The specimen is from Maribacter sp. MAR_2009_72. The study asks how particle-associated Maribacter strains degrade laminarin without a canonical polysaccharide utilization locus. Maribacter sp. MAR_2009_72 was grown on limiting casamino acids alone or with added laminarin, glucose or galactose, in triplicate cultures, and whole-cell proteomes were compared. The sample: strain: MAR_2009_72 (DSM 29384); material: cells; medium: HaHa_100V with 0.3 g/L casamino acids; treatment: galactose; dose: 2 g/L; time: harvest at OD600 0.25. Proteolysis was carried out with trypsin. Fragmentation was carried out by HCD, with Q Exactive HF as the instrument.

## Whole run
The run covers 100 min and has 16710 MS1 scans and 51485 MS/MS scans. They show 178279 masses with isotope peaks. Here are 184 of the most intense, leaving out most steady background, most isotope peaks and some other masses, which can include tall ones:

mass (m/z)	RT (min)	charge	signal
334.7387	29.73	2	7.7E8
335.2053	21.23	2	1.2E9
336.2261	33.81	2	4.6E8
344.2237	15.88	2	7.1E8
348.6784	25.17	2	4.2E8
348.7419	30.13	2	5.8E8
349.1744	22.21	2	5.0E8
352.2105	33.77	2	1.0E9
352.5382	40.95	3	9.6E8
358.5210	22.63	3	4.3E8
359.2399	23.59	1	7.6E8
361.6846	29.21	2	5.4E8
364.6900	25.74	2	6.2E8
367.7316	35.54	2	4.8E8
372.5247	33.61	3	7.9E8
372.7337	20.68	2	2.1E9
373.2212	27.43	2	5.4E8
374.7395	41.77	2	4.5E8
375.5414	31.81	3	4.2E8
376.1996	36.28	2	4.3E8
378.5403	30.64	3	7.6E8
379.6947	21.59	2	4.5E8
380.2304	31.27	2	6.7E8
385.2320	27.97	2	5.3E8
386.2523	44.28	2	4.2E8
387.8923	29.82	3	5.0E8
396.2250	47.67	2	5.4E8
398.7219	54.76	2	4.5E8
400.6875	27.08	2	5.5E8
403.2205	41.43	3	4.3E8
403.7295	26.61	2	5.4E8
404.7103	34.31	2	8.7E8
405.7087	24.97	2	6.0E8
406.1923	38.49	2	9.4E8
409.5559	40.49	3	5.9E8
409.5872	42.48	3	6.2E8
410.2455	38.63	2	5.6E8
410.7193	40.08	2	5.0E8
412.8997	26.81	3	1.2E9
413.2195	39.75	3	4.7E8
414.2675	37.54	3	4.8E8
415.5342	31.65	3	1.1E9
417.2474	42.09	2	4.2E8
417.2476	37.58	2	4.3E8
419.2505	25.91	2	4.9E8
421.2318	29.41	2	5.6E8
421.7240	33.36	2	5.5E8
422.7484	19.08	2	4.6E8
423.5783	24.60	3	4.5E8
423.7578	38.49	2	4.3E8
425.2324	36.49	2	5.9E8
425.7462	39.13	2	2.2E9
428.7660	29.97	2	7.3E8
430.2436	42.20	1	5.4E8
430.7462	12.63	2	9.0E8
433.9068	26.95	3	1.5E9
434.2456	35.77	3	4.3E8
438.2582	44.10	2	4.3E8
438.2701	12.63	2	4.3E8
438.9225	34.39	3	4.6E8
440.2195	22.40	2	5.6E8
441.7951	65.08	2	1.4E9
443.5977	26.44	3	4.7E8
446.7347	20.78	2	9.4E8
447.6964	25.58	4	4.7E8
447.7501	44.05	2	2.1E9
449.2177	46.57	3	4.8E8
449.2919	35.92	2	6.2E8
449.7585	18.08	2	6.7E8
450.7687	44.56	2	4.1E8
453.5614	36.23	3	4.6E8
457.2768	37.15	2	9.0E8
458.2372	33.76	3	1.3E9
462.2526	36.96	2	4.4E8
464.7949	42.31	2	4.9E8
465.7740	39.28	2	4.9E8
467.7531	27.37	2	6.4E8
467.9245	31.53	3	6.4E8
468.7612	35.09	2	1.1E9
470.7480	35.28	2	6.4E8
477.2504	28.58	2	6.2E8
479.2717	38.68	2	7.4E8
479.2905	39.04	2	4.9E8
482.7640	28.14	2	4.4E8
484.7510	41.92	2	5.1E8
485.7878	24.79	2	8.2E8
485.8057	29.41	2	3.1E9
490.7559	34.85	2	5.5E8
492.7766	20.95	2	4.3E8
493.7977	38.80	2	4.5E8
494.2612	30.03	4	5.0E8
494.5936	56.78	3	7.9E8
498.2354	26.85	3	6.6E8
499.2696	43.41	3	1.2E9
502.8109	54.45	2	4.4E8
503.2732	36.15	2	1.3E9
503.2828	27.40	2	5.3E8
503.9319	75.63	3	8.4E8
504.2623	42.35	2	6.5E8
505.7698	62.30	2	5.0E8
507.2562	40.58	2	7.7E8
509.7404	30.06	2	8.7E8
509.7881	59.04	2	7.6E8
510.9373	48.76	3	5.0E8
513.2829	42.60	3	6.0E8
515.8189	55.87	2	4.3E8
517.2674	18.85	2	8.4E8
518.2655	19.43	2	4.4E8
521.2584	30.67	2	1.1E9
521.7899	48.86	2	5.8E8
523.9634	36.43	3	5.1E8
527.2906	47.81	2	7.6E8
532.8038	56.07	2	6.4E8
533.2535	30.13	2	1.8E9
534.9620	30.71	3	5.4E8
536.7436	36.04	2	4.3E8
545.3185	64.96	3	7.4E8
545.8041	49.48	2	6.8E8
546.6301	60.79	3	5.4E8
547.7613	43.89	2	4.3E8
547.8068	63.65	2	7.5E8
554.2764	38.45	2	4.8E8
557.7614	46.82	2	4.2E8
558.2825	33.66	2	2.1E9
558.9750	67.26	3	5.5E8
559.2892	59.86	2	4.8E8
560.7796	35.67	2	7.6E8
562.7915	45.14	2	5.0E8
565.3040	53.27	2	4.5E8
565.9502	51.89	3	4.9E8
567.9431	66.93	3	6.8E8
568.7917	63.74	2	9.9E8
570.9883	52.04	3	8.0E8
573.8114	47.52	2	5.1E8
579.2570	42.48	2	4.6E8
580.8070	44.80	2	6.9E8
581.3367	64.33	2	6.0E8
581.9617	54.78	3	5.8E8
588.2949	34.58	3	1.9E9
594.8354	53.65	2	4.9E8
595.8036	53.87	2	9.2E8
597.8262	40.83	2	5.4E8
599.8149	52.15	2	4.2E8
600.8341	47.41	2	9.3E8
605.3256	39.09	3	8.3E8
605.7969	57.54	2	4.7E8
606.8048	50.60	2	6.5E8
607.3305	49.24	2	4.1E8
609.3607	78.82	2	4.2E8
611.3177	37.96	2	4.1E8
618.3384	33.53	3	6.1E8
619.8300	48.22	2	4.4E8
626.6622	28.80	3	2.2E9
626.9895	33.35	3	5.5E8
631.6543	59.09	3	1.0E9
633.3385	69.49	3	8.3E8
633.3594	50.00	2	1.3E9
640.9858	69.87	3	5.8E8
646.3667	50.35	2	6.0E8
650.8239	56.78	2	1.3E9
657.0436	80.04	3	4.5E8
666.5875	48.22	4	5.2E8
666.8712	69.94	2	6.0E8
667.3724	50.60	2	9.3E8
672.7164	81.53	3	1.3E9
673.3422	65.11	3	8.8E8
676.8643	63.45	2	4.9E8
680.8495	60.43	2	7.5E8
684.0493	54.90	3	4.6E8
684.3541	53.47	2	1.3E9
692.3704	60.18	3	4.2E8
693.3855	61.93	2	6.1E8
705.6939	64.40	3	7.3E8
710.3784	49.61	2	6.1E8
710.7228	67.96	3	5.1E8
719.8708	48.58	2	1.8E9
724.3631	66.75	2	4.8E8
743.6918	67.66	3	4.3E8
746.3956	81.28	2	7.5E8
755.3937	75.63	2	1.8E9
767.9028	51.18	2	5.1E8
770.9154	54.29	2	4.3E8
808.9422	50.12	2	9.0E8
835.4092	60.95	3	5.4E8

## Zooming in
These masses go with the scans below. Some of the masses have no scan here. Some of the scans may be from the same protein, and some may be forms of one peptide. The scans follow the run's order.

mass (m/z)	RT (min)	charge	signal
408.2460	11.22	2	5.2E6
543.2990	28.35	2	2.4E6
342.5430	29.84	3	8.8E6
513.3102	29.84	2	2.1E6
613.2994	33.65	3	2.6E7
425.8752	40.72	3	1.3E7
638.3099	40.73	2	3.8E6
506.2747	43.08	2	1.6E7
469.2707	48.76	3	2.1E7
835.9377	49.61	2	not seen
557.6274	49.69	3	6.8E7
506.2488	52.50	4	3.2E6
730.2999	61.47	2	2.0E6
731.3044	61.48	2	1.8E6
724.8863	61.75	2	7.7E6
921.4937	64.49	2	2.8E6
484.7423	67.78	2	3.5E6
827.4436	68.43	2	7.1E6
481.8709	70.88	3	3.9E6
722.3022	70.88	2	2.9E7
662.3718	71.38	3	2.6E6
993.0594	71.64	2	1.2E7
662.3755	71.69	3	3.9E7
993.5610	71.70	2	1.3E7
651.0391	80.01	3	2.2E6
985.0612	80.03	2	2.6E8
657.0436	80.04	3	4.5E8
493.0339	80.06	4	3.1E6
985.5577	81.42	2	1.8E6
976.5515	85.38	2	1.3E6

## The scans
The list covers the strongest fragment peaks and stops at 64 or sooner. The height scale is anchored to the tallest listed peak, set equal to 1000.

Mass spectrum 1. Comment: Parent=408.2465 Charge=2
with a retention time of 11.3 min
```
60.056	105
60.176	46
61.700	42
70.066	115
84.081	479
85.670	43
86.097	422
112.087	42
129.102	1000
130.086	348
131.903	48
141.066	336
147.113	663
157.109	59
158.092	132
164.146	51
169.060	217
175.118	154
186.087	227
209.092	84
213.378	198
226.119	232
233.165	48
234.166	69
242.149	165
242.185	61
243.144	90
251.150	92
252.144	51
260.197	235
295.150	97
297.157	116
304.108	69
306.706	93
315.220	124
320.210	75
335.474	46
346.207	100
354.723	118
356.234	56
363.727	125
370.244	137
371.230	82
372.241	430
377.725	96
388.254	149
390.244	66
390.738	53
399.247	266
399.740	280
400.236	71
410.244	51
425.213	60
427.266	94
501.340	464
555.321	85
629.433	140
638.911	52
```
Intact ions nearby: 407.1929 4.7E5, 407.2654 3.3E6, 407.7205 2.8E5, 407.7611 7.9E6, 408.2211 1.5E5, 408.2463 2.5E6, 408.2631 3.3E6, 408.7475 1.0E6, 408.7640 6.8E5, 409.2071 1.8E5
Interpreted peaks: none
Sequences that fit: no peptide assigned

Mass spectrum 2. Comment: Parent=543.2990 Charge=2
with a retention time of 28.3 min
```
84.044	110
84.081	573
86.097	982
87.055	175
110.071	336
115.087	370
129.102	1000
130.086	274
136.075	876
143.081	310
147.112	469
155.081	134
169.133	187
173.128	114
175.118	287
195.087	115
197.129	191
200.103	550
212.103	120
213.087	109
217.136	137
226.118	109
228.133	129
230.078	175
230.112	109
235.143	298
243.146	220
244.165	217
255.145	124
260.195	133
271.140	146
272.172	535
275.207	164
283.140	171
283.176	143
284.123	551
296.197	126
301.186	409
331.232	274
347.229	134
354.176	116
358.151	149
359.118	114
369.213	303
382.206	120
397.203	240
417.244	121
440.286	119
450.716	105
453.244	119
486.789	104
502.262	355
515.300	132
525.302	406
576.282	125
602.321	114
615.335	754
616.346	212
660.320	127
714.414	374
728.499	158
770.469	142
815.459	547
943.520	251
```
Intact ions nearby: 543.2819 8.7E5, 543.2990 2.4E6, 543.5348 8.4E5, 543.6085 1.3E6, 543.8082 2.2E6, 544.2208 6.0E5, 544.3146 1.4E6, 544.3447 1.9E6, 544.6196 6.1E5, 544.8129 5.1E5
Interpreted peaks:
y1 +R	175.118
y2 +P	272.172
y4 +TE	502.262
y6 +VL	714.414
y7 +T	815.459
y9 +GA	943.520
b2 +AA	143.081
b3 +G	200.103
b4 +A	271.140
y2-NH3	255.145
b5-H2O	354.176
b6-H2O	453.244
a2	115.087
a4	243.146
int. GAT-H2O	212.103
int. GAT	230.112
Imm-E-H2O	84.044
Imm-L/I	86.097
Sequences that fit:
1) AAGATVLTEPR - 0.99

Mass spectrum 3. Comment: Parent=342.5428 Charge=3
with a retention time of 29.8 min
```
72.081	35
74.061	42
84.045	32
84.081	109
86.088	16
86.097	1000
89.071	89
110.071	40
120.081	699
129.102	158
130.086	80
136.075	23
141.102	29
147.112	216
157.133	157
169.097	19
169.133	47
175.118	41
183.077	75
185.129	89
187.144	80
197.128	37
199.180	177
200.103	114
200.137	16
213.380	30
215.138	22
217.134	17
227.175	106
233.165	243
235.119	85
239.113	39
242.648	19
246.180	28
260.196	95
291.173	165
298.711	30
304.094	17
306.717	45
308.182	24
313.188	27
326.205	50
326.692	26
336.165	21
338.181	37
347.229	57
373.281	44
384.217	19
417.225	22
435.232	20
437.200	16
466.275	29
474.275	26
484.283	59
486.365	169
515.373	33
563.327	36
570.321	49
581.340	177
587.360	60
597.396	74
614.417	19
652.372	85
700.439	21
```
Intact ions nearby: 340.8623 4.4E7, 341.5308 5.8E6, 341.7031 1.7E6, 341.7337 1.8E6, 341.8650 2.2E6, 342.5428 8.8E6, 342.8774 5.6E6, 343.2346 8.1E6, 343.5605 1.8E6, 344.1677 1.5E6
Interpreted peaks:
y1 +K	147.112
y1^2+	74.061
y2 +V	246.180
y3 +T	347.229
y4 +H	484.283
y4^2+	242.648
y5 +P	581.340
y5^2+	291.173
y6 +A	652.372
y6^2+	326.692
y1-H2O	129.102
y1-NH3	130.086
y4-H2O	466.275
y5-H2O	563.327
a2	233.165
int. AP-CO	141.102
int. IA-CO	157.133
int. AP	169.097
int. IA	185.129
int. II-CO	199.180
int. II	227.175
int. PH	235.119
int. HT	239.113
int. PHT	336.165
int. HTV	338.181
int. PHTV	435.232
Imm-V	72.081
Imm-K-NH3	84.081
Imm-L/I	86.097
Imm-H	110.071
Imm-F	120.081
Sequences that fit:
1) FIIAPHTVK - 0.99

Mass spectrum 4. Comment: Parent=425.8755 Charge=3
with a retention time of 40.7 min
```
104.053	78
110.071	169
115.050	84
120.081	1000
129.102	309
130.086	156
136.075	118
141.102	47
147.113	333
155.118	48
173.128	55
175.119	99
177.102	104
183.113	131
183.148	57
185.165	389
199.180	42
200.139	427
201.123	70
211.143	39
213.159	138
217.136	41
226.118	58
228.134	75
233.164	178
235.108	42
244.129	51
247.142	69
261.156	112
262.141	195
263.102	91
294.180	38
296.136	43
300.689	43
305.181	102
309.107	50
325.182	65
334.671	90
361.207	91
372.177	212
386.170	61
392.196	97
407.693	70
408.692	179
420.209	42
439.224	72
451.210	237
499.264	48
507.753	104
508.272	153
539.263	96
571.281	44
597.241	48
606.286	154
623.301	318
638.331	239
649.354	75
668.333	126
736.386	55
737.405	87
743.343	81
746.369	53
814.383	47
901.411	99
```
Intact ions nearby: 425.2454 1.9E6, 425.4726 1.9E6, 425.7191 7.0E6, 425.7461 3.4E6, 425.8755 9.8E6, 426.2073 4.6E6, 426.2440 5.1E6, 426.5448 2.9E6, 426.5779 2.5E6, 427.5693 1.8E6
Interpreted peaks:
y1 +K	147.113
y3 +GT	305.181
y4 +D	420.209
y5 +W	606.286
y6 +H	743.343
y6^2+	372.177
y7 +A	814.383
y7^2+	407.693
y8 +S	901.411
y8^2+	451.210
y9^2+ +I	507.753
b2 +GG	115.050
y1-H2O	129.102
y1-NH3	130.086
int. SAH	296.136
Imm-H	110.071
Imm-F	120.081
Sequences that fit:
1) GGFISAHWDGTK - 0.99

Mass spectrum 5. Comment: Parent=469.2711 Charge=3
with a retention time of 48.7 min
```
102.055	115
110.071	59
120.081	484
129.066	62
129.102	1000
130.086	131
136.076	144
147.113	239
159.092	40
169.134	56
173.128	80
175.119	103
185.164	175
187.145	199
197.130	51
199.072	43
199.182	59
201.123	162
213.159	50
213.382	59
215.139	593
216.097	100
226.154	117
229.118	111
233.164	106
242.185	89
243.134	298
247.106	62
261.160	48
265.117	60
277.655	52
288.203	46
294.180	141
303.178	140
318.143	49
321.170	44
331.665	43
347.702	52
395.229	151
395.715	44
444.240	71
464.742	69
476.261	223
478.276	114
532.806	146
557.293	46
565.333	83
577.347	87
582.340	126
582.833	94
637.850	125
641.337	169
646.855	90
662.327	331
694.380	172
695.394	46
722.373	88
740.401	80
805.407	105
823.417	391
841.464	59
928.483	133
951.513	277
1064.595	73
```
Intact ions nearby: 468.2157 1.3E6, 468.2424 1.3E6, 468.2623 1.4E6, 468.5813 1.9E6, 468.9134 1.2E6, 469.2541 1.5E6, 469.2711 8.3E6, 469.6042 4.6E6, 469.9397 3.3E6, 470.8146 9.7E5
Interpreted peaks:
y1 +K	147.113
y2 +F	294.180
y3 +T	395.229
y5 +GI	565.333
y6 +E	694.380
y7 +E	823.417
y8 +K	951.513
y8^2+	476.261
y9 +L	1064.595
y9^2+	532.806
y10^2+ +V	582.340
y11^2+ +E	646.855
b2 +LE	243.134
b7	841.464
y1-H2O	129.102
y1-NH3	130.086
y7-H2O	805.407
y11-H2O^2+	637.850
b6-NH3	695.394
a2	215.139
int. VL-CO	185.164
int. EV-CO	201.123
int. VL	213.159
int. EV	229.118
int. LK	242.185
Imm-E	102.055
Imm-F	120.081
Sequences that fit:
1) LEVLKEEGITFK - 0.99

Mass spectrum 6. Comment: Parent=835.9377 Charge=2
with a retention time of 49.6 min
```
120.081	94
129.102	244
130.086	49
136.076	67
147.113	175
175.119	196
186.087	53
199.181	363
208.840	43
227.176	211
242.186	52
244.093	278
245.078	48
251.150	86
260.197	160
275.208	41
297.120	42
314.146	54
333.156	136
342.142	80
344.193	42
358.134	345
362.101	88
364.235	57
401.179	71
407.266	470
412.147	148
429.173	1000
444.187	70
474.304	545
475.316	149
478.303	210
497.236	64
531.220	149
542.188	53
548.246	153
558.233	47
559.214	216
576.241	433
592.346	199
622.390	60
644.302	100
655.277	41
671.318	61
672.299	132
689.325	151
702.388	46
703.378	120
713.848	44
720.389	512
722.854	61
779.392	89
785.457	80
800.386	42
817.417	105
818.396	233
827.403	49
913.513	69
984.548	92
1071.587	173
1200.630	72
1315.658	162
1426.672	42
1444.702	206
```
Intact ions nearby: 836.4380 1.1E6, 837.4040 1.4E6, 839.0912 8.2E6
Interpreted peaks:
y1 +K	147.113
y2 +K	275.208
y5 +FSL	622.390
y6 +Y	785.457
y7 +Q	913.513
y8 +A	984.548
y9 +S	1071.587
y10 +E	1200.630
y11 +D	1315.658
y12 +E	1444.702
y12^2+	722.854
y13^2+ +L	779.392
b2 +IL	227.176
y1-H2O	129.102
y1-NH3	130.086
y12-H2O	1426.672
y12-H2O^2+	713.848
a2	199.181
Imm-F	120.081
Imm-Y	136.076
Sequences that fit:
1) ILEDESAQYFSLKK - 0.99

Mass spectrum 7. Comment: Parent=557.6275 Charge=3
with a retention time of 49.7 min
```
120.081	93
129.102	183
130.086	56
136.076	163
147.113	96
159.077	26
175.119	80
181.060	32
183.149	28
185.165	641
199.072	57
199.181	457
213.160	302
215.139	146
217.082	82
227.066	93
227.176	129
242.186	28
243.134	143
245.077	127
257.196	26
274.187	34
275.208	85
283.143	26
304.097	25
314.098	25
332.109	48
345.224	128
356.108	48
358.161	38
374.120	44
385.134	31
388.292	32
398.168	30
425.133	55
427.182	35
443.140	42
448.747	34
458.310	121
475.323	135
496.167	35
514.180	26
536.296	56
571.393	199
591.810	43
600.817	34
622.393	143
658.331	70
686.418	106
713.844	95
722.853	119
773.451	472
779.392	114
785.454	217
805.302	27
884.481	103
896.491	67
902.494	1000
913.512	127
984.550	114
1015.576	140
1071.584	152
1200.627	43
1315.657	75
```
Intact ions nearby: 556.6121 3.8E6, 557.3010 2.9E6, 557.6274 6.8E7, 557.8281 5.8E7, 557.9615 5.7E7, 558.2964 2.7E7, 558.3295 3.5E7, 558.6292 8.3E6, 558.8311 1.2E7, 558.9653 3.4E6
The same neutral mass as scan 6, at another charge and at about the same time. The peaks in common include scan 6's y6, y7, y8, y9, y10, y11, y12^2+ and y13^2+.
Interpreted peaks:
y1 +K	147.113
y2 +K	275.208
y3 +L	388.292
y4 +S	475.323
y5 +F	622.393
y6 +Y	785.454
y7 +Q	913.512
y8 +A	984.550
y9 +S	1071.584
y9^2+	536.296
y10 +E	1200.627
y10^2+	600.817
y11 +D	1315.657
y11^2+	658.331
y12^2+ +E	722.853
y13^2+ +L	779.392
b2 +IL	227.176
y1-H2O	129.102
y1-NH3	130.086
y2-H2O	257.196
y7-NH3	896.491
y7-NH3^2+	448.747
y10-H2O^2+	591.810
y12-H2O^2+	713.844
a2	199.181
int. DES-H2O	314.098
int. DES	332.109
int. EDE-H2O	356.108
int. LED	358.161
int. EDE	374.120
int. YFS	398.168
Imm-F	120.081
Imm-Y	136.076
Sequences that fit:
1) ILEDESAQYFSLKK - 0.99
Probably mixed in: VLESDLIAVR, 2+, precursor 557.83. Ions: y1 175.119, b2 213.160, y2 274.187, y3 345.224, y4 458.310, y5 571.393, y6 686.418, y7 773.451, y8 902.494, y9 1015.576

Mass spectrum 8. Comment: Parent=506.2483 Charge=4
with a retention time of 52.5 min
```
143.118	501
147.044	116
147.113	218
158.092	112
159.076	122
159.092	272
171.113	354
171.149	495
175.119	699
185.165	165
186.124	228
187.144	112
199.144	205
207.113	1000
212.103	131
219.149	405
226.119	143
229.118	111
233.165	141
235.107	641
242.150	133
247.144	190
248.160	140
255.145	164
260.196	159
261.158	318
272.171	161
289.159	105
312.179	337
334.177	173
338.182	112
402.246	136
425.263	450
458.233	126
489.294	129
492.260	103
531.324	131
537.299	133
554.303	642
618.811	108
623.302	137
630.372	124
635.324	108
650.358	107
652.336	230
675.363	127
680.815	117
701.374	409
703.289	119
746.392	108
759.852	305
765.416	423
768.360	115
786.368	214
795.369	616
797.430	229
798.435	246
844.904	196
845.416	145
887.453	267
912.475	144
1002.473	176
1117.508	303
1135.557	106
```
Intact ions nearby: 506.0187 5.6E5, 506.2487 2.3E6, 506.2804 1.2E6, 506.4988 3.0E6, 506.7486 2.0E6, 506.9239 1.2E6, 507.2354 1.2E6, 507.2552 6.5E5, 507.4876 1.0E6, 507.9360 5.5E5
Interpreted peaks:
y1 +R	175.119
y2 +H	312.179
y3 +I	425.263
y4 +E	554.303
y5 +F	701.374
y6 +W	887.453
y7 +D	1002.473
y8 +D	1117.508
y9^2+ +K	623.302
y10^2+ +D	680.815
y12^2+ +GT	759.852
y13^2+ +A	795.369
y14^2+ +V	844.904
b2 +YA	235.107
b3 +V	334.177
y1-NH3	158.092
y13-H2O^2+	786.368
a2	207.113
int. AV-CO	143.118
int. GT	159.076
int. AV	171.113
int. VV-CO	171.149
int. VV	199.144
Imm-W	159.092
Sequences that fit:
1) YAVVAGTDKDDWFEIHR - 0.99

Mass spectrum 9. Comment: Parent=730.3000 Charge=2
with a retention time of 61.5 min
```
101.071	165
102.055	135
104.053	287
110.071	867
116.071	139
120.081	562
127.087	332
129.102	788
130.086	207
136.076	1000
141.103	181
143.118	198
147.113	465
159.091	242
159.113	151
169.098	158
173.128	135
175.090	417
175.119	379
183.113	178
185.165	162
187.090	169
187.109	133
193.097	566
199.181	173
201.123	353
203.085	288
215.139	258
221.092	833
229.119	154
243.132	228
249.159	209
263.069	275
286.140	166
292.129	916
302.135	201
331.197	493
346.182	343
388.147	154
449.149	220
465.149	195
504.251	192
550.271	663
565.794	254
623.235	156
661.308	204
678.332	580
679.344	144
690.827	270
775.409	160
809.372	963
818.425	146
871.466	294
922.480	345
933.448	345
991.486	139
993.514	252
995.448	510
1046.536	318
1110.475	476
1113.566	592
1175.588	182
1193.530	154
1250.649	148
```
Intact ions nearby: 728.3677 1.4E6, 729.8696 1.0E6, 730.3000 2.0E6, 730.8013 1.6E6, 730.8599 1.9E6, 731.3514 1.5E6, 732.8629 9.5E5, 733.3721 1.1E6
Interpreted peaks:
y1 +R	175.119
y3 +GN	346.182
y5 +GF	550.271
y6 +Q	678.332
y7 +M	809.372
y8 +W	995.448
y9 +D	1110.475
b2 +AM	203.085
b4 +M(ox)D	465.149
y6-NH3	661.308
a2	175.090
int. M(ox)DW	449.149
Imm-Q	101.071
Imm-M	104.053
Imm-F	120.081
Imm-W	159.091
Sequences that fit:
1) AMM(ox)DWMQGFGNR - 0.98
Probably mixed in: GDIEIDTNILDDK, 2+, precursor 730.86. Ions: y1 147.113, b3 286.140, y7 818.425, y8 933.448, y9 1046.536

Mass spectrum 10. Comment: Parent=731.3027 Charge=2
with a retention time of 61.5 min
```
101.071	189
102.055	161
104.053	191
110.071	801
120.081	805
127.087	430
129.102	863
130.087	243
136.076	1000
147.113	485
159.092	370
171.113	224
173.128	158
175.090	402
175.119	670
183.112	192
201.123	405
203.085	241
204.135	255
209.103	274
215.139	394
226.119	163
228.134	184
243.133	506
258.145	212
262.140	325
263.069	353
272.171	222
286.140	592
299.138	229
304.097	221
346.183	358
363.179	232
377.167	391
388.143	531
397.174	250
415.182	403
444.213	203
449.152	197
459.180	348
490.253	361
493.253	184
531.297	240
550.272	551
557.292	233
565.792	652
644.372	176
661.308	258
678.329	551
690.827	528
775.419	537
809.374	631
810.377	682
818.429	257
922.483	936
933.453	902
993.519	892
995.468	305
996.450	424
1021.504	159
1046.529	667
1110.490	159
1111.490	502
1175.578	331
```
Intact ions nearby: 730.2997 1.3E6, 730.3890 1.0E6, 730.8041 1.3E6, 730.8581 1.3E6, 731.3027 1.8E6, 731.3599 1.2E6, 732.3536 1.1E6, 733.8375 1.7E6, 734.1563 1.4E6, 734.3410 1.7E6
Interpreted peaks:
y1 +R	175.119
y3 +GN	346.183
y4 +F	493.253
y5 +G	550.272
y6 +Q	678.329
y7 +M	809.374
y9 +DW	1110.490
b2 +AM	203.085
y6-NH3	661.308
a2	175.090
int. M(ox)DW	449.152
Imm-Q	101.071
Imm-M	104.053
Imm-F	120.081
Imm-W	159.092
y7 M+1	810.377
y9 M+1	1111.490
Sequences that fit:
1) AMM(ox)DWMQGFGNR isolated at M+2 - 0.98

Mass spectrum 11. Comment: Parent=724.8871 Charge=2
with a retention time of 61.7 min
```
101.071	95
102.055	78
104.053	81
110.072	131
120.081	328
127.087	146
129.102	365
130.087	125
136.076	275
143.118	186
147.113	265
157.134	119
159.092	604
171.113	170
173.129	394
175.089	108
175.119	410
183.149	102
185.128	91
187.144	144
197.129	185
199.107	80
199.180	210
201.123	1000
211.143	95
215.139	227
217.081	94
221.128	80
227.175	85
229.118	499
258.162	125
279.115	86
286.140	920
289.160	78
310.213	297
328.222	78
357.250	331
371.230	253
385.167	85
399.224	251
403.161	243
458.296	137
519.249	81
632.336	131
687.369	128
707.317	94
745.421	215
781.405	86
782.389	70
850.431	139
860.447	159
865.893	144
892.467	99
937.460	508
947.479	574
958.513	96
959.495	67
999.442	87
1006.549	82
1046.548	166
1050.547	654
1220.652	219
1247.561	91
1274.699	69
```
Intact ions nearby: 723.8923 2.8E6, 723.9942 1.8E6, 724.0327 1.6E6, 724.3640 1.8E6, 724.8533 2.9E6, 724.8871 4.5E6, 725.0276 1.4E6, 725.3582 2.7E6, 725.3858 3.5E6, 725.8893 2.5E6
Interpreted peaks:
y1 +K	147.113
y3 +PL	357.250
y4 +T	458.296
y6 +ND	687.369
y7 +Y	850.431
y8 +S	937.460
y9 +I	1050.547
y11 +GI	1220.652
b2 +DI	229.118
b3 +G	286.140
b4 +I	399.224
y1-H2O	129.102
y1-NH3	130.087
a2	201.123
a4	371.230
int. IG-CO	143.118
int. IG	171.113
int. PL-CO	183.149
int. TP	199.107
int. II-CO	199.180
int. PL	211.143
int. DT	217.081
int. II	227.175
Imm-Y	136.076
Sequences that fit:
1) DIGIISYNDTPLK - 0.99

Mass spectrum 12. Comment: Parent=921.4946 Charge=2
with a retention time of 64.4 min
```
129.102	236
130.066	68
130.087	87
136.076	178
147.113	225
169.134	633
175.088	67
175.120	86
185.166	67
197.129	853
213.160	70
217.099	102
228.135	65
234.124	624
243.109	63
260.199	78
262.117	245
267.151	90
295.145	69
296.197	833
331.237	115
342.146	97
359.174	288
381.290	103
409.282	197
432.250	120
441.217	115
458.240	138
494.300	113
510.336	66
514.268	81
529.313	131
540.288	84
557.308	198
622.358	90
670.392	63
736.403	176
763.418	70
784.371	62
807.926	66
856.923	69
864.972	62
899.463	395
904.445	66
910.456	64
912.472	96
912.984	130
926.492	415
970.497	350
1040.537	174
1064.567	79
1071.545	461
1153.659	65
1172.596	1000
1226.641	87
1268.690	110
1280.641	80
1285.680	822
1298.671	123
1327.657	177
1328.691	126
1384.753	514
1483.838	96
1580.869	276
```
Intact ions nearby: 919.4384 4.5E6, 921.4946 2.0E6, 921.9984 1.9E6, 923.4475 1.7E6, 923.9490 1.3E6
Interpreted peaks:
y1 +K	147.113
y2 +L	260.199
y3 +A	331.237
y4 +Y	494.300
y5 +Q	622.358
y6 +N	736.403
y7 +Y	899.463
y8 +A	970.497
y9 +T	1071.545
y10 +T	1172.596
y11 +I	1285.680
y12 +V	1384.753
y13 +V	1483.838
y14 +P	1580.869
b2 +NF	262.117
b3 +P	359.174
b4 +V	458.240
b5 +V	557.308
b6 +I	670.392
y1-H2O	129.102
y1-NH3	130.087
b3-NH3	342.146
b4-NH3	441.217
b5-NH3	540.288
b9-NH3	926.492
a2	234.124
a5	529.313
p-NH3^2+	912.984
int. PV-CO	169.134
int. VI-CO	185.166
int. PV	197.129
int. VI	213.160
int. NQ	243.109
int. PVV	296.197
int. PVVI	409.282
Imm-Y	136.076
Sequences that fit:
1) NFPVVITTAYNQYALK - 0.95
From: Two component transcriptional regulator, LytTR family (SAMN05192540_1336, A0A1H4LK64, Maribacter dokdonensis)

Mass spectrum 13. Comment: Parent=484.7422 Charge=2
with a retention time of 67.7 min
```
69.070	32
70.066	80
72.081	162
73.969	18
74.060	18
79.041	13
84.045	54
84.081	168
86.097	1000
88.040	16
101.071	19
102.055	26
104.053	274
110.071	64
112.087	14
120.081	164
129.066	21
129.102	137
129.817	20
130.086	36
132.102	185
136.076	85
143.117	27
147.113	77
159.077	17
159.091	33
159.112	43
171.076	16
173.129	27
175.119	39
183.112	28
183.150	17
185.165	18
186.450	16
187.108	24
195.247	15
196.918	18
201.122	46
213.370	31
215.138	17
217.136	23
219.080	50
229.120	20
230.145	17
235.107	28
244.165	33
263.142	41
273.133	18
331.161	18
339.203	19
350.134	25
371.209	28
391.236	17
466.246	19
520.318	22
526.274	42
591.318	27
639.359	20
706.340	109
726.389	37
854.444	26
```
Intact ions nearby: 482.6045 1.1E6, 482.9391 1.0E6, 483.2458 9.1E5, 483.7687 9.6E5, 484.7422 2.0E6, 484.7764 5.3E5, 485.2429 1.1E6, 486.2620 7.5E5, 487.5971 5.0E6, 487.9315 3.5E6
Interpreted peaks:
y1 +L	132.102
y2 +M	263.142
b3 +KSD	331.161
b5 +FL	591.318
b6 +D	706.340
int. LD-CO	201.122
int. LD	229.120
int. SDF	350.134
Imm-K-NH3	84.081
Imm-L/I	86.097
Imm-D	88.040
Imm-M	104.053
Imm-F	120.081
Sequences that fit:
1) KSDFLDML - 0.90
From: Two component transcriptional regulator, LytTR family (SAMN05192540_1336, A0A1H4LK64, Maribacter dokdonensis)

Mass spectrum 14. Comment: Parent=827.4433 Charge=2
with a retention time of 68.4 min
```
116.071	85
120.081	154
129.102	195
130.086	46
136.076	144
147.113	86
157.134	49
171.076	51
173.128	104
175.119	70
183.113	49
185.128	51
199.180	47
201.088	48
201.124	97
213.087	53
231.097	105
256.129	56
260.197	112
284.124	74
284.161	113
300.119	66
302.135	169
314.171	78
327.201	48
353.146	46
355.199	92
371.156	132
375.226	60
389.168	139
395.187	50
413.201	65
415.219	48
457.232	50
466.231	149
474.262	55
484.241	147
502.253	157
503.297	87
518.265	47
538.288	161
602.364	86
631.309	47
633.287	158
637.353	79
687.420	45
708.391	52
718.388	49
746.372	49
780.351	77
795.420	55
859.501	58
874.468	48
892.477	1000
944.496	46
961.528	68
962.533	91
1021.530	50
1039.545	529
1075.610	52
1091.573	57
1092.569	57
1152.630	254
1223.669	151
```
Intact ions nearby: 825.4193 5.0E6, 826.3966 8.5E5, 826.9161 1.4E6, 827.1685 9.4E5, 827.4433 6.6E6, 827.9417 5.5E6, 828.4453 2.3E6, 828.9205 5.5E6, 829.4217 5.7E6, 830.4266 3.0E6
Interpreted peaks:
y1 +K	147.113
y2 +L	260.197
y3 +D	375.226
y4 +Y	538.288
y5 +V	637.353
y6 +A	708.391
y7 +S	795.420
y8 +P	892.477
y9 +F	1039.545
y10 +L	1152.630
y11 +A	1223.669
b2 +LS	201.124
b5 +TEA	502.253
y1-H2O	129.102
y1-NH3	130.086
y8-H2O	874.468
y9-H2O	1021.530
b2-H2O	183.113
b3-H2O	284.161
b4-H2O	413.201
b5-H2O	484.241
a2	173.128
int. AL-CO	157.134
int. AL	185.128
int. EA	201.088
int. TE-H2O	213.087
int. TE	231.097
int. PSA	256.129
int. TEA-H2O	284.124
int. TEA	302.135
int. EAL	314.171
int. PSAV	355.199
int. STEA	389.168
int. TEAL	415.219
int. PSAVY	518.265
int. PSAVYD	633.287
Imm-F	120.081
Imm-Y	136.076
Sequences that fit:
1) LSTEALFPSAVYDLK - 0.99

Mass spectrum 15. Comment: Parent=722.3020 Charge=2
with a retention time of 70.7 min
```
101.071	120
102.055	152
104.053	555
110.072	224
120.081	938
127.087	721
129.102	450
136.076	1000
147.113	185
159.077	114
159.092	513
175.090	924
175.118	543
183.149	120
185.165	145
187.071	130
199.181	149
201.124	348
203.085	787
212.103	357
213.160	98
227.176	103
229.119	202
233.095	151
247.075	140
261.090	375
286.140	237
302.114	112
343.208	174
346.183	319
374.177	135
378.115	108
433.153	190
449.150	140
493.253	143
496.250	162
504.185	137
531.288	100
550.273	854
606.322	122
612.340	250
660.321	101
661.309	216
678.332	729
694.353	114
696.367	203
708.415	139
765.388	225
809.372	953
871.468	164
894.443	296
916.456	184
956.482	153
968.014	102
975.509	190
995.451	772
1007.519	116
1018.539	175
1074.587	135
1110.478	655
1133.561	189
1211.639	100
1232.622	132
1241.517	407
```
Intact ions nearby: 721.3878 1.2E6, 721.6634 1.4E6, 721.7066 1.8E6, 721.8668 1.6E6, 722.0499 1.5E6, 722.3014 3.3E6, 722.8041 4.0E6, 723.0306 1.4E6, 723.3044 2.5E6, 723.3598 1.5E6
Compared with scan 9, this peptide measures about 16.00 Da lighter. Recurring here: that scan's b2, y1, y3, y5, y6, y7, y8 and y9. Moved by the same mass: that scan's b4 to 449.150.
Interpreted peaks:
y1 +R	175.118
y3 +GN	346.183
y4 +F	493.253
y5 +G	550.273
y6 +Q	678.332
y7 +M	809.372
y8 +W	995.451
y9 +D	1110.478
y10 +M	1241.517
b2 +AM	203.085
b4 +MD	449.150
y6-NH3	661.309
a2	175.090
int. MD	247.075
int. DW	302.114
int. MMD	378.115
int. MDW	433.153
Imm-Q	101.071
Imm-M	104.053
Imm-F	120.081
Imm-W	159.092
Sequences that fit:
1) AMMDWMQGFGNR - 0.99

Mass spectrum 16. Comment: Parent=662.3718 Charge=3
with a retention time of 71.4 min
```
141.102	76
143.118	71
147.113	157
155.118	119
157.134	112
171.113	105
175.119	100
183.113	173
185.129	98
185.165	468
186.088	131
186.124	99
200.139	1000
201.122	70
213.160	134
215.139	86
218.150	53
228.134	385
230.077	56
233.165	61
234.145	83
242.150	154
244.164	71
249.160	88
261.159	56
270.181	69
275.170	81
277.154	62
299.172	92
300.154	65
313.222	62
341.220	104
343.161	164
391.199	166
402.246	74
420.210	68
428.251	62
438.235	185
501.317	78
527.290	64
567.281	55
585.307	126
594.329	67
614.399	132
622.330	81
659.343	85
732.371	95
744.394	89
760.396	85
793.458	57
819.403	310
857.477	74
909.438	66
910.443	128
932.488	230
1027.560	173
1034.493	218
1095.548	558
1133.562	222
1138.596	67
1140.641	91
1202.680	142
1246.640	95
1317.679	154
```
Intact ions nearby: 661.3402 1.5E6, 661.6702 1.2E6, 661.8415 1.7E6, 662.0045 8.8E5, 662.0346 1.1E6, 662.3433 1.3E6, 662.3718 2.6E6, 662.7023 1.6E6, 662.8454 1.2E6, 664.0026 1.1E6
Interpreted peaks:
y1 +K	147.113
y2 +S	234.145
y6	622.330
y10	1034.493
y11 +V	1133.562
y11^2+	567.281
y12 +I	1246.640
y13 +A	1317.679
y13^2+	659.343
y15^2+ +GI	744.394
b2 +VL	213.160
a2	185.165
int. GLG	228.134
int. GIA	242.150
int. GLGI	341.220
Sequences that fit:
1) VLNGLGIAIVSTSHGVMTSK isolated at M+1 - 0.90
From: Small ribosomal subunit protein uS8 (rpsH, A0A1H4NAS5, Maribacter dokdonensis)

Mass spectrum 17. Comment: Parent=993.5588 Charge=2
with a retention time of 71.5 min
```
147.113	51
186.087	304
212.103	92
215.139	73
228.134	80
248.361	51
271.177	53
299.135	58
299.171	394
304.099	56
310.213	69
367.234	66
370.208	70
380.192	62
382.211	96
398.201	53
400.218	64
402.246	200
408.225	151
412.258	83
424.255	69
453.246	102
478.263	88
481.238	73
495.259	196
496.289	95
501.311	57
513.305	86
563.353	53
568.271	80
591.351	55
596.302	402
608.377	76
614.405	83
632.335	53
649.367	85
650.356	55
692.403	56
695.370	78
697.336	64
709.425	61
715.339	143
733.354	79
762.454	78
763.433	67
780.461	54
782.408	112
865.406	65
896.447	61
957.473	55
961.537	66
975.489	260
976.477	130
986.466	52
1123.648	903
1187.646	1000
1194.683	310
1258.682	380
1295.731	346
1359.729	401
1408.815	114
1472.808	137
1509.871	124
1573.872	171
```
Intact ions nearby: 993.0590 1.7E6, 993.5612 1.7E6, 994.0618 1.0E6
Interpreted peaks:
y4	402.246
y5 +V	501.311
y6 +L	614.405
y9 +M(ox)TV	961.537
y11 +PE	1187.646
y12 +A	1258.682
y13 +T	1359.729
y14 +L	1472.808
y15 +T	1573.872
b2 +AN	186.087
b3 +L	299.171
b4 +L	412.258
b5 +T	513.305
y11-CH4SO	1123.648
y12-CH4SO	1194.683
y13-CH4SO	1295.731
y14-CH4SO	1408.815
y15-CH4SO	1509.871
b6-H2O	608.377
b7-H2O	709.425
b8-H2O	780.461
a3	271.177
int. GGL	228.134
Sequences that fit:
1) ANLLTLTAPEM(ox)TVLVGGLR isolated at M+1 - 0.99

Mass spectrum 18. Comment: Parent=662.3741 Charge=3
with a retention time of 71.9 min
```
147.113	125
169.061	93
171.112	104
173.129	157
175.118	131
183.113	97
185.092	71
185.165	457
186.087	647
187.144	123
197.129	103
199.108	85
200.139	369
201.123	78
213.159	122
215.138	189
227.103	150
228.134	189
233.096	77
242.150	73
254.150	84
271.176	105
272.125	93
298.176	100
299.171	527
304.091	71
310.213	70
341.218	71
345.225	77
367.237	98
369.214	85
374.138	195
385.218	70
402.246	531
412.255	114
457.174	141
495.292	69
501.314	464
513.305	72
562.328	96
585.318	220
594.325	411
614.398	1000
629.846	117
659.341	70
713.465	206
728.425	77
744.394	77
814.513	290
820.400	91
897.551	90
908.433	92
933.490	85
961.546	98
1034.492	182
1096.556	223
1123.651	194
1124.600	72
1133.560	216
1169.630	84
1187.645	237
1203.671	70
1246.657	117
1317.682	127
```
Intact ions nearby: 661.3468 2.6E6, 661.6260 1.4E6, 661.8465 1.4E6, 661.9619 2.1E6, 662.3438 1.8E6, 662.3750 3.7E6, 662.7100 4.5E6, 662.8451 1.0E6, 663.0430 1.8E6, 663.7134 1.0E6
Interpreted peaks:
y1 +R	175.118
y3 +GL	345.225
y4 +G	402.246
y5 +V	501.314
y6 +L	614.398
y7 +V	713.465
y8 +T	814.513
y9 +M(ox)	961.546
y11 +PE	1187.645
y11^2+	594.325
y12^2+ +A	629.846
b2 +AN	186.087
b3 +L	299.171
b4 +L	412.255
b5 +T	513.305
y4-NH3	385.218
y9-CH4SO	897.551
y11-CH4SO	1123.651
y11-H2O	1169.630
y11-CH4SO^2+	562.328
y11-H2O^2+	585.318
b2-NH3	169.061
b5-H2O	495.292
a3	271.176
int. GL	171.112
int. TV-CO	173.129
int. TV-H2O	183.113
int. VL-CO	185.165
int. LT-CO	187.144
int. LT-H2O	197.129
int. PE-CO	199.108
int. NL-CO	200.139
int. TV	201.123
int. VL	213.159
int. LT	215.138
int. PE	227.103
int. NL	228.134
int. NLL	341.218
int. PEM(ox)	374.138
Sequences that fit:
1) ANLLTLTAPEM(ox)TVLVGGLR - 0.99

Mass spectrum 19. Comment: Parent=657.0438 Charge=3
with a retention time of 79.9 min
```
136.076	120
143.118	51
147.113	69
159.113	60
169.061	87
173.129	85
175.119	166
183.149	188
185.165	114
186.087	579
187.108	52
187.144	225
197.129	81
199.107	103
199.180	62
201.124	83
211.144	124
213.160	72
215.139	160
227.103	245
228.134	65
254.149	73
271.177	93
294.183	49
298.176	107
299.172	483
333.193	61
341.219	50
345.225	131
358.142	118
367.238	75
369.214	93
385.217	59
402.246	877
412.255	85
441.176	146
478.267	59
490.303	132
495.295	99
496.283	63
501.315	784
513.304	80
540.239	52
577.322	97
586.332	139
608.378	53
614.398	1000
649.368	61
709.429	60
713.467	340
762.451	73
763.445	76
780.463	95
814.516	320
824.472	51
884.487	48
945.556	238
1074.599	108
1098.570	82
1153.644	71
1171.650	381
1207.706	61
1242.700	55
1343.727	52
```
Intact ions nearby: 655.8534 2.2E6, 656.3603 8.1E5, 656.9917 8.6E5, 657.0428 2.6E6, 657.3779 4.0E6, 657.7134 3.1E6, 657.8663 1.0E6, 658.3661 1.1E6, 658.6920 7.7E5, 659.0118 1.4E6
Compared with scan 18, the neutral mass is about 15.99 Da lighter. The peaks in common include scan 18's b5, y1, y3, y4, y5, y6, y7 and y8. Shifted by that mass, divided by the ion's charge: that scan's y9 to 945.556, y11 to 1171.650, y11^2+ to 586.332.
Interpreted peaks:
y1 +R	175.119
y3 +GL	345.225
y4 +G	402.246
y5 +V	501.315
y6 +L	614.398
y7 +V	713.467
y8 +T	814.516
y9 +M	945.556
y10 +E	1074.599
y11 +P	1171.650
y11^2+	586.332
y12 +A	1242.700
y13 +T	1343.727
b2 +AN	186.087
b3 +L	299.172
b4 +L	412.255
b5 +T	513.304
y4-NH3	385.217
y11-H2O	1153.644
y11-H2O^2+	577.322
b2-NH3	169.061
b5-H2O	495.295
b6-H2O	608.378
b7-H2O	709.429
b8-H2O	780.463
a3	271.177
int. TV-CO	173.129
int. VL-CO	185.165
int. LT-CO	187.144
int. LT-H2O	197.129
int. PE-CO	199.107
int. TV	201.124
int. VL	213.160
int. LT	215.139
int. PE	227.103
int. NL	228.134
int. NLL	341.219
int. PEM	358.142
Sequences that fit:
1) ANLLTLTAPEMTVLVGGLR - 0.99

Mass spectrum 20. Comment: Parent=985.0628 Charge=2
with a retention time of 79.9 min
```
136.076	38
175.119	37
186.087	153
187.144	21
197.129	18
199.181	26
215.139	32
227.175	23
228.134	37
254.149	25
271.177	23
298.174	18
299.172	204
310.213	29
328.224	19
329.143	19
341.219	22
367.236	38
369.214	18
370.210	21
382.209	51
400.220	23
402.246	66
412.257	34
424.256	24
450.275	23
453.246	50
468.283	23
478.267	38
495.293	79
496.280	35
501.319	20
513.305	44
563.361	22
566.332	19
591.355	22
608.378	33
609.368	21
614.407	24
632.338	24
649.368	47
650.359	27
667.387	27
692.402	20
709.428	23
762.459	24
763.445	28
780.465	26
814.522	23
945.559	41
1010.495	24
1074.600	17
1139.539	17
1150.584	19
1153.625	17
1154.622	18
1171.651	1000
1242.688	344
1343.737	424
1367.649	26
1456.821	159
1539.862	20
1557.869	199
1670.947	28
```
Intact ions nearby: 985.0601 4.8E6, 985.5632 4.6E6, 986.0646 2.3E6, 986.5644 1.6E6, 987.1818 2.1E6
Same neutral mass as scan 19, at another charge and at about the same time. Recurring here: that scan's y4, y5, y8, y9, y10, y11, y12 and y13.
Interpreted peaks:
y1 +R	175.119
y4 +GGL	402.246
y5 +V	501.319
y8 +TVL	814.522
y9 +M	945.559
y10 +E	1074.600
y11 +P	1171.651
y12 +A	1242.688
y13 +T	1343.737
y14 +L	1456.821
y15 +T	1557.869
y16 +L	1670.947
b2 +AN	186.087
b3 +L	299.172
b4 +L	412.257
b5 +T	513.305
y11-NH3	1154.622
y15-H2O	1539.862
b5-H2O	495.293
b5-NH3	496.280
b6-H2O	608.378
b7-H2O	709.428
b8-H2O	780.465
a3	271.177
int. LT-CO	187.144
int. LT-H2O	197.129
int. LL-CO	199.181
int. LT	215.139
int. LL	227.175
int. NL	228.134
int. LLT-H2O	310.213
int. LLT	328.224
int. NLL	341.219
Sequences that fit:
1) ANLLTLTAPEMTVLVGGLR - 0.99

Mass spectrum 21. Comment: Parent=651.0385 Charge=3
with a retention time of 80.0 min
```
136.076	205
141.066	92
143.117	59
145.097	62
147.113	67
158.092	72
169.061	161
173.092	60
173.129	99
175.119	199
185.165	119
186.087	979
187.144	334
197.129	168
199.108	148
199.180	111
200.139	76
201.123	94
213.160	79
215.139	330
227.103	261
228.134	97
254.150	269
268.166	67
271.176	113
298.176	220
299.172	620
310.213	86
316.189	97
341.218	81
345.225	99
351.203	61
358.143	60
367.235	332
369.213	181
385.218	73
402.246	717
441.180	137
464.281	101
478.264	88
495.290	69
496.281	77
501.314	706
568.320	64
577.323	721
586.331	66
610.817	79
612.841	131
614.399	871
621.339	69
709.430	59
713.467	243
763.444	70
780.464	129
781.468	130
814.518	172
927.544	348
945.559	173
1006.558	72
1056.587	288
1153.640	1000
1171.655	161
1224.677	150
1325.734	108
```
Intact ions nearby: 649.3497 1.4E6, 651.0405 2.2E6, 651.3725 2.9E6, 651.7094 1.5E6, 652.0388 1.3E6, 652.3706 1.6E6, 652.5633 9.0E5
Interpreted peaks: none
Sequences that fit: none found

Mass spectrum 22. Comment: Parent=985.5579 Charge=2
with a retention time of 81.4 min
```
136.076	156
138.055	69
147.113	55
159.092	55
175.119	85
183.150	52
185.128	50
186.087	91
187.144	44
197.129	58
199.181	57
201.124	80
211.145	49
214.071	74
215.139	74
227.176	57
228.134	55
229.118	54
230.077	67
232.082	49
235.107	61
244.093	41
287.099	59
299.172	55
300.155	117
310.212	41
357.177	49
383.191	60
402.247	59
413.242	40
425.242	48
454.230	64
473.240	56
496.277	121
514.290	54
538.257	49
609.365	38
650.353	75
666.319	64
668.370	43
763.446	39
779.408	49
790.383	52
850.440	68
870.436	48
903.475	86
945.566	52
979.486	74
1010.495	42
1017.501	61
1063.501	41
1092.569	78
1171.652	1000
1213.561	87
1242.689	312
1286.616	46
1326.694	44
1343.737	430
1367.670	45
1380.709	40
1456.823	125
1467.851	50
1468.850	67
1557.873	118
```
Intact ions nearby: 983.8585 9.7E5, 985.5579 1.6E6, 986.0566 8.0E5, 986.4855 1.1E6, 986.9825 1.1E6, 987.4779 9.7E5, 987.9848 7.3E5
Relative to scan 20, the neutral mass is about 0.99 Da heavier. The peaks in common include that scan's y1, y4, y9, y11, y12, y13, y14 and y15. Shifted by that mass: scan 20's b3 to 300.155, b4 to 413.242, b5 to 514.290.
Interpreted peaks:
y1 +R	175.119
y4 +GGL	402.247
y9	945.566
y11 +PE	1171.652
y12 +A	1242.689
y13 +T	1343.737
y14 +L	1456.823
y15 +T	1557.873
b3 +AN(deam)L	300.155
b4 +L	413.242
b5 +T	514.290
b5-H2O	496.277
b6-H2O	609.365
int. LT-CO	187.144
int. LT-H2O	197.129
int. LL-CO	199.181
int. TV	201.124
int. LT	215.139
int. LL	227.176
int. GGL	228.134
int. N(deam)L	229.118
Sequences that fit:
1) AN(deam)LLTLTAPEMTVLVGGLR - 0.75
2) other - 0.25

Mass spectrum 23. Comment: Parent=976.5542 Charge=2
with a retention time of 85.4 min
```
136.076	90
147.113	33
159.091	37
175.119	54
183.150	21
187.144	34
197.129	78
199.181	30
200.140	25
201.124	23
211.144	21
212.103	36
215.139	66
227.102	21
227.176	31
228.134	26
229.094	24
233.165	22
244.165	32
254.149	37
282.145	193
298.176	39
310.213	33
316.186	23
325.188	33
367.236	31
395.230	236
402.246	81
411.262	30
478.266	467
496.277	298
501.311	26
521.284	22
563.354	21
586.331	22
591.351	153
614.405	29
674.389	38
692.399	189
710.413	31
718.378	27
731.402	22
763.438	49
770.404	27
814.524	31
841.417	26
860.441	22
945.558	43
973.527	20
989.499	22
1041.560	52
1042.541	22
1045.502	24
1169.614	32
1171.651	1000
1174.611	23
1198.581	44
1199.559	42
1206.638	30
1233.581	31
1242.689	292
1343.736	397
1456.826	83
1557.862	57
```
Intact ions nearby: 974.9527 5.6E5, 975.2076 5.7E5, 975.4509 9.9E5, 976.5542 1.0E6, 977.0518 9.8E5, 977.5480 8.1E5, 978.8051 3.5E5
Relative to scan 19, the neutral mass is about 17.02 Da lighter. Shared peaks include that scan's y5, y6, y8, y9, y11, y11^2+, y12 and y13. Moved by the same mass: scan 19's b4 to 395.230, b5 to 496.277.
Interpreted peaks:
y1 +R	175.119
y4 +GGL	402.246
y5 +V	501.311
y6 +L	614.405
y8 +TV	814.524
y9 +M	945.558
y11 +PE	1171.651
y11^2+	586.331
y12 +A	1242.689
y13 +T	1343.736
y14 +L	1456.826
y15 +T	1557.862
b3 +AN(-nh3)L	282.145
b4 +L	395.230
b5 +T	496.277
b7 +LT	710.413
b5-H2O	478.266
b6-H2O	591.351
b7-H2O	692.399
b8-H2O	763.438
a3	254.149
a4	367.236
int. LT-CO	187.144
int. LT-H2O	197.129
int. LL-CO	199.181
int. TV	201.124
int. LT	215.139
int. PE	227.102
int. LL	227.176
int. GGL	228.134
int. TLT-H2O	298.176
int. TLT	316.186
Sequences that fit:
1) AN(-nh3)LLTLTAPEMTVLVGGLR - 0.70
2) other - 0.30

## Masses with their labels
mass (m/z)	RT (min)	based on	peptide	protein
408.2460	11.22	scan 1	unknown	-
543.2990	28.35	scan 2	AAGATVLTEPR	-
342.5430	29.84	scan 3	FIIAPHTVK	-
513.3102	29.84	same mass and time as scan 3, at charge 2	FIIAPHTVK	-
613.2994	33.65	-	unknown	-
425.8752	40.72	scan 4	GGFISAHWDGTK	-
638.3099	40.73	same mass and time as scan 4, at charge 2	GGFISAHWDGTK	-
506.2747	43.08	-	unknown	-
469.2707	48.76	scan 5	LEVLKEEGITFK	-
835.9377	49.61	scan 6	ILEDESAQYFSLKK	-
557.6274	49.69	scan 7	ILEDESAQYFSLKK	-
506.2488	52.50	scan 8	YAVVAGTDKDDWFEIHR	-
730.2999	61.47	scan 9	AMM(ox)DWMQGFGNR	-
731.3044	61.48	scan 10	AMM(ox)DWMQGFGNR isolated at M+2	-
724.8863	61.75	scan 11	DIGIISYNDTPLK	-
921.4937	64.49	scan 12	NFPVVITTAYNQYALK	Two component transcriptional regulator, LytTR family (A0A1H4LK64)
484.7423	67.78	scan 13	KSDFLDML	Two component transcriptional regulator, LytTR family (A0A1H4LK64)
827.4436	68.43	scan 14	LSTEALFPSAVYDLK	-
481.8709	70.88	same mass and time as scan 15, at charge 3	AMMDWMQGFGNR	-
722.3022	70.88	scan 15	AMMDWMQGFGNR	-
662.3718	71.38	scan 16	VLNGLGIAIVSTSHGVMTSK isolated at M+1	rpsH
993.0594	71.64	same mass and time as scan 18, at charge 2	ANLLTLTAPEM(ox)TVLVGGLR	-
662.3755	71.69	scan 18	ANLLTLTAPEM(ox)TVLVGGLR	-
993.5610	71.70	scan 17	ANLLTLTAPEM(ox)TVLVGGLR isolated at M+1	-
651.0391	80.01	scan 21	unknown	-
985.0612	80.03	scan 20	ANLLTLTAPEMTVLVGGLR	-
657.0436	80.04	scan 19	ANLLTLTAPEMTVLVGGLR	-
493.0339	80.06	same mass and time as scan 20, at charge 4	ANLLTLTAPEMTVLVGGLR	-
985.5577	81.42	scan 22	AN(deam)LLTLTAPEMTVLVGGLR (uncertain)	-
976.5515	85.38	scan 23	AN(-nh3)LLTLTAPEMTVLVGGLR (uncertain)	-

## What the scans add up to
- Scans 12 and 13: 2 peptides of Two component transcriptional regulator, LytTR family (SAMN05192540_1336, A0A1H4LK64, Maribacter dokdonensis). These scans cover residues 74-89 and 237-244 of its 244 residues.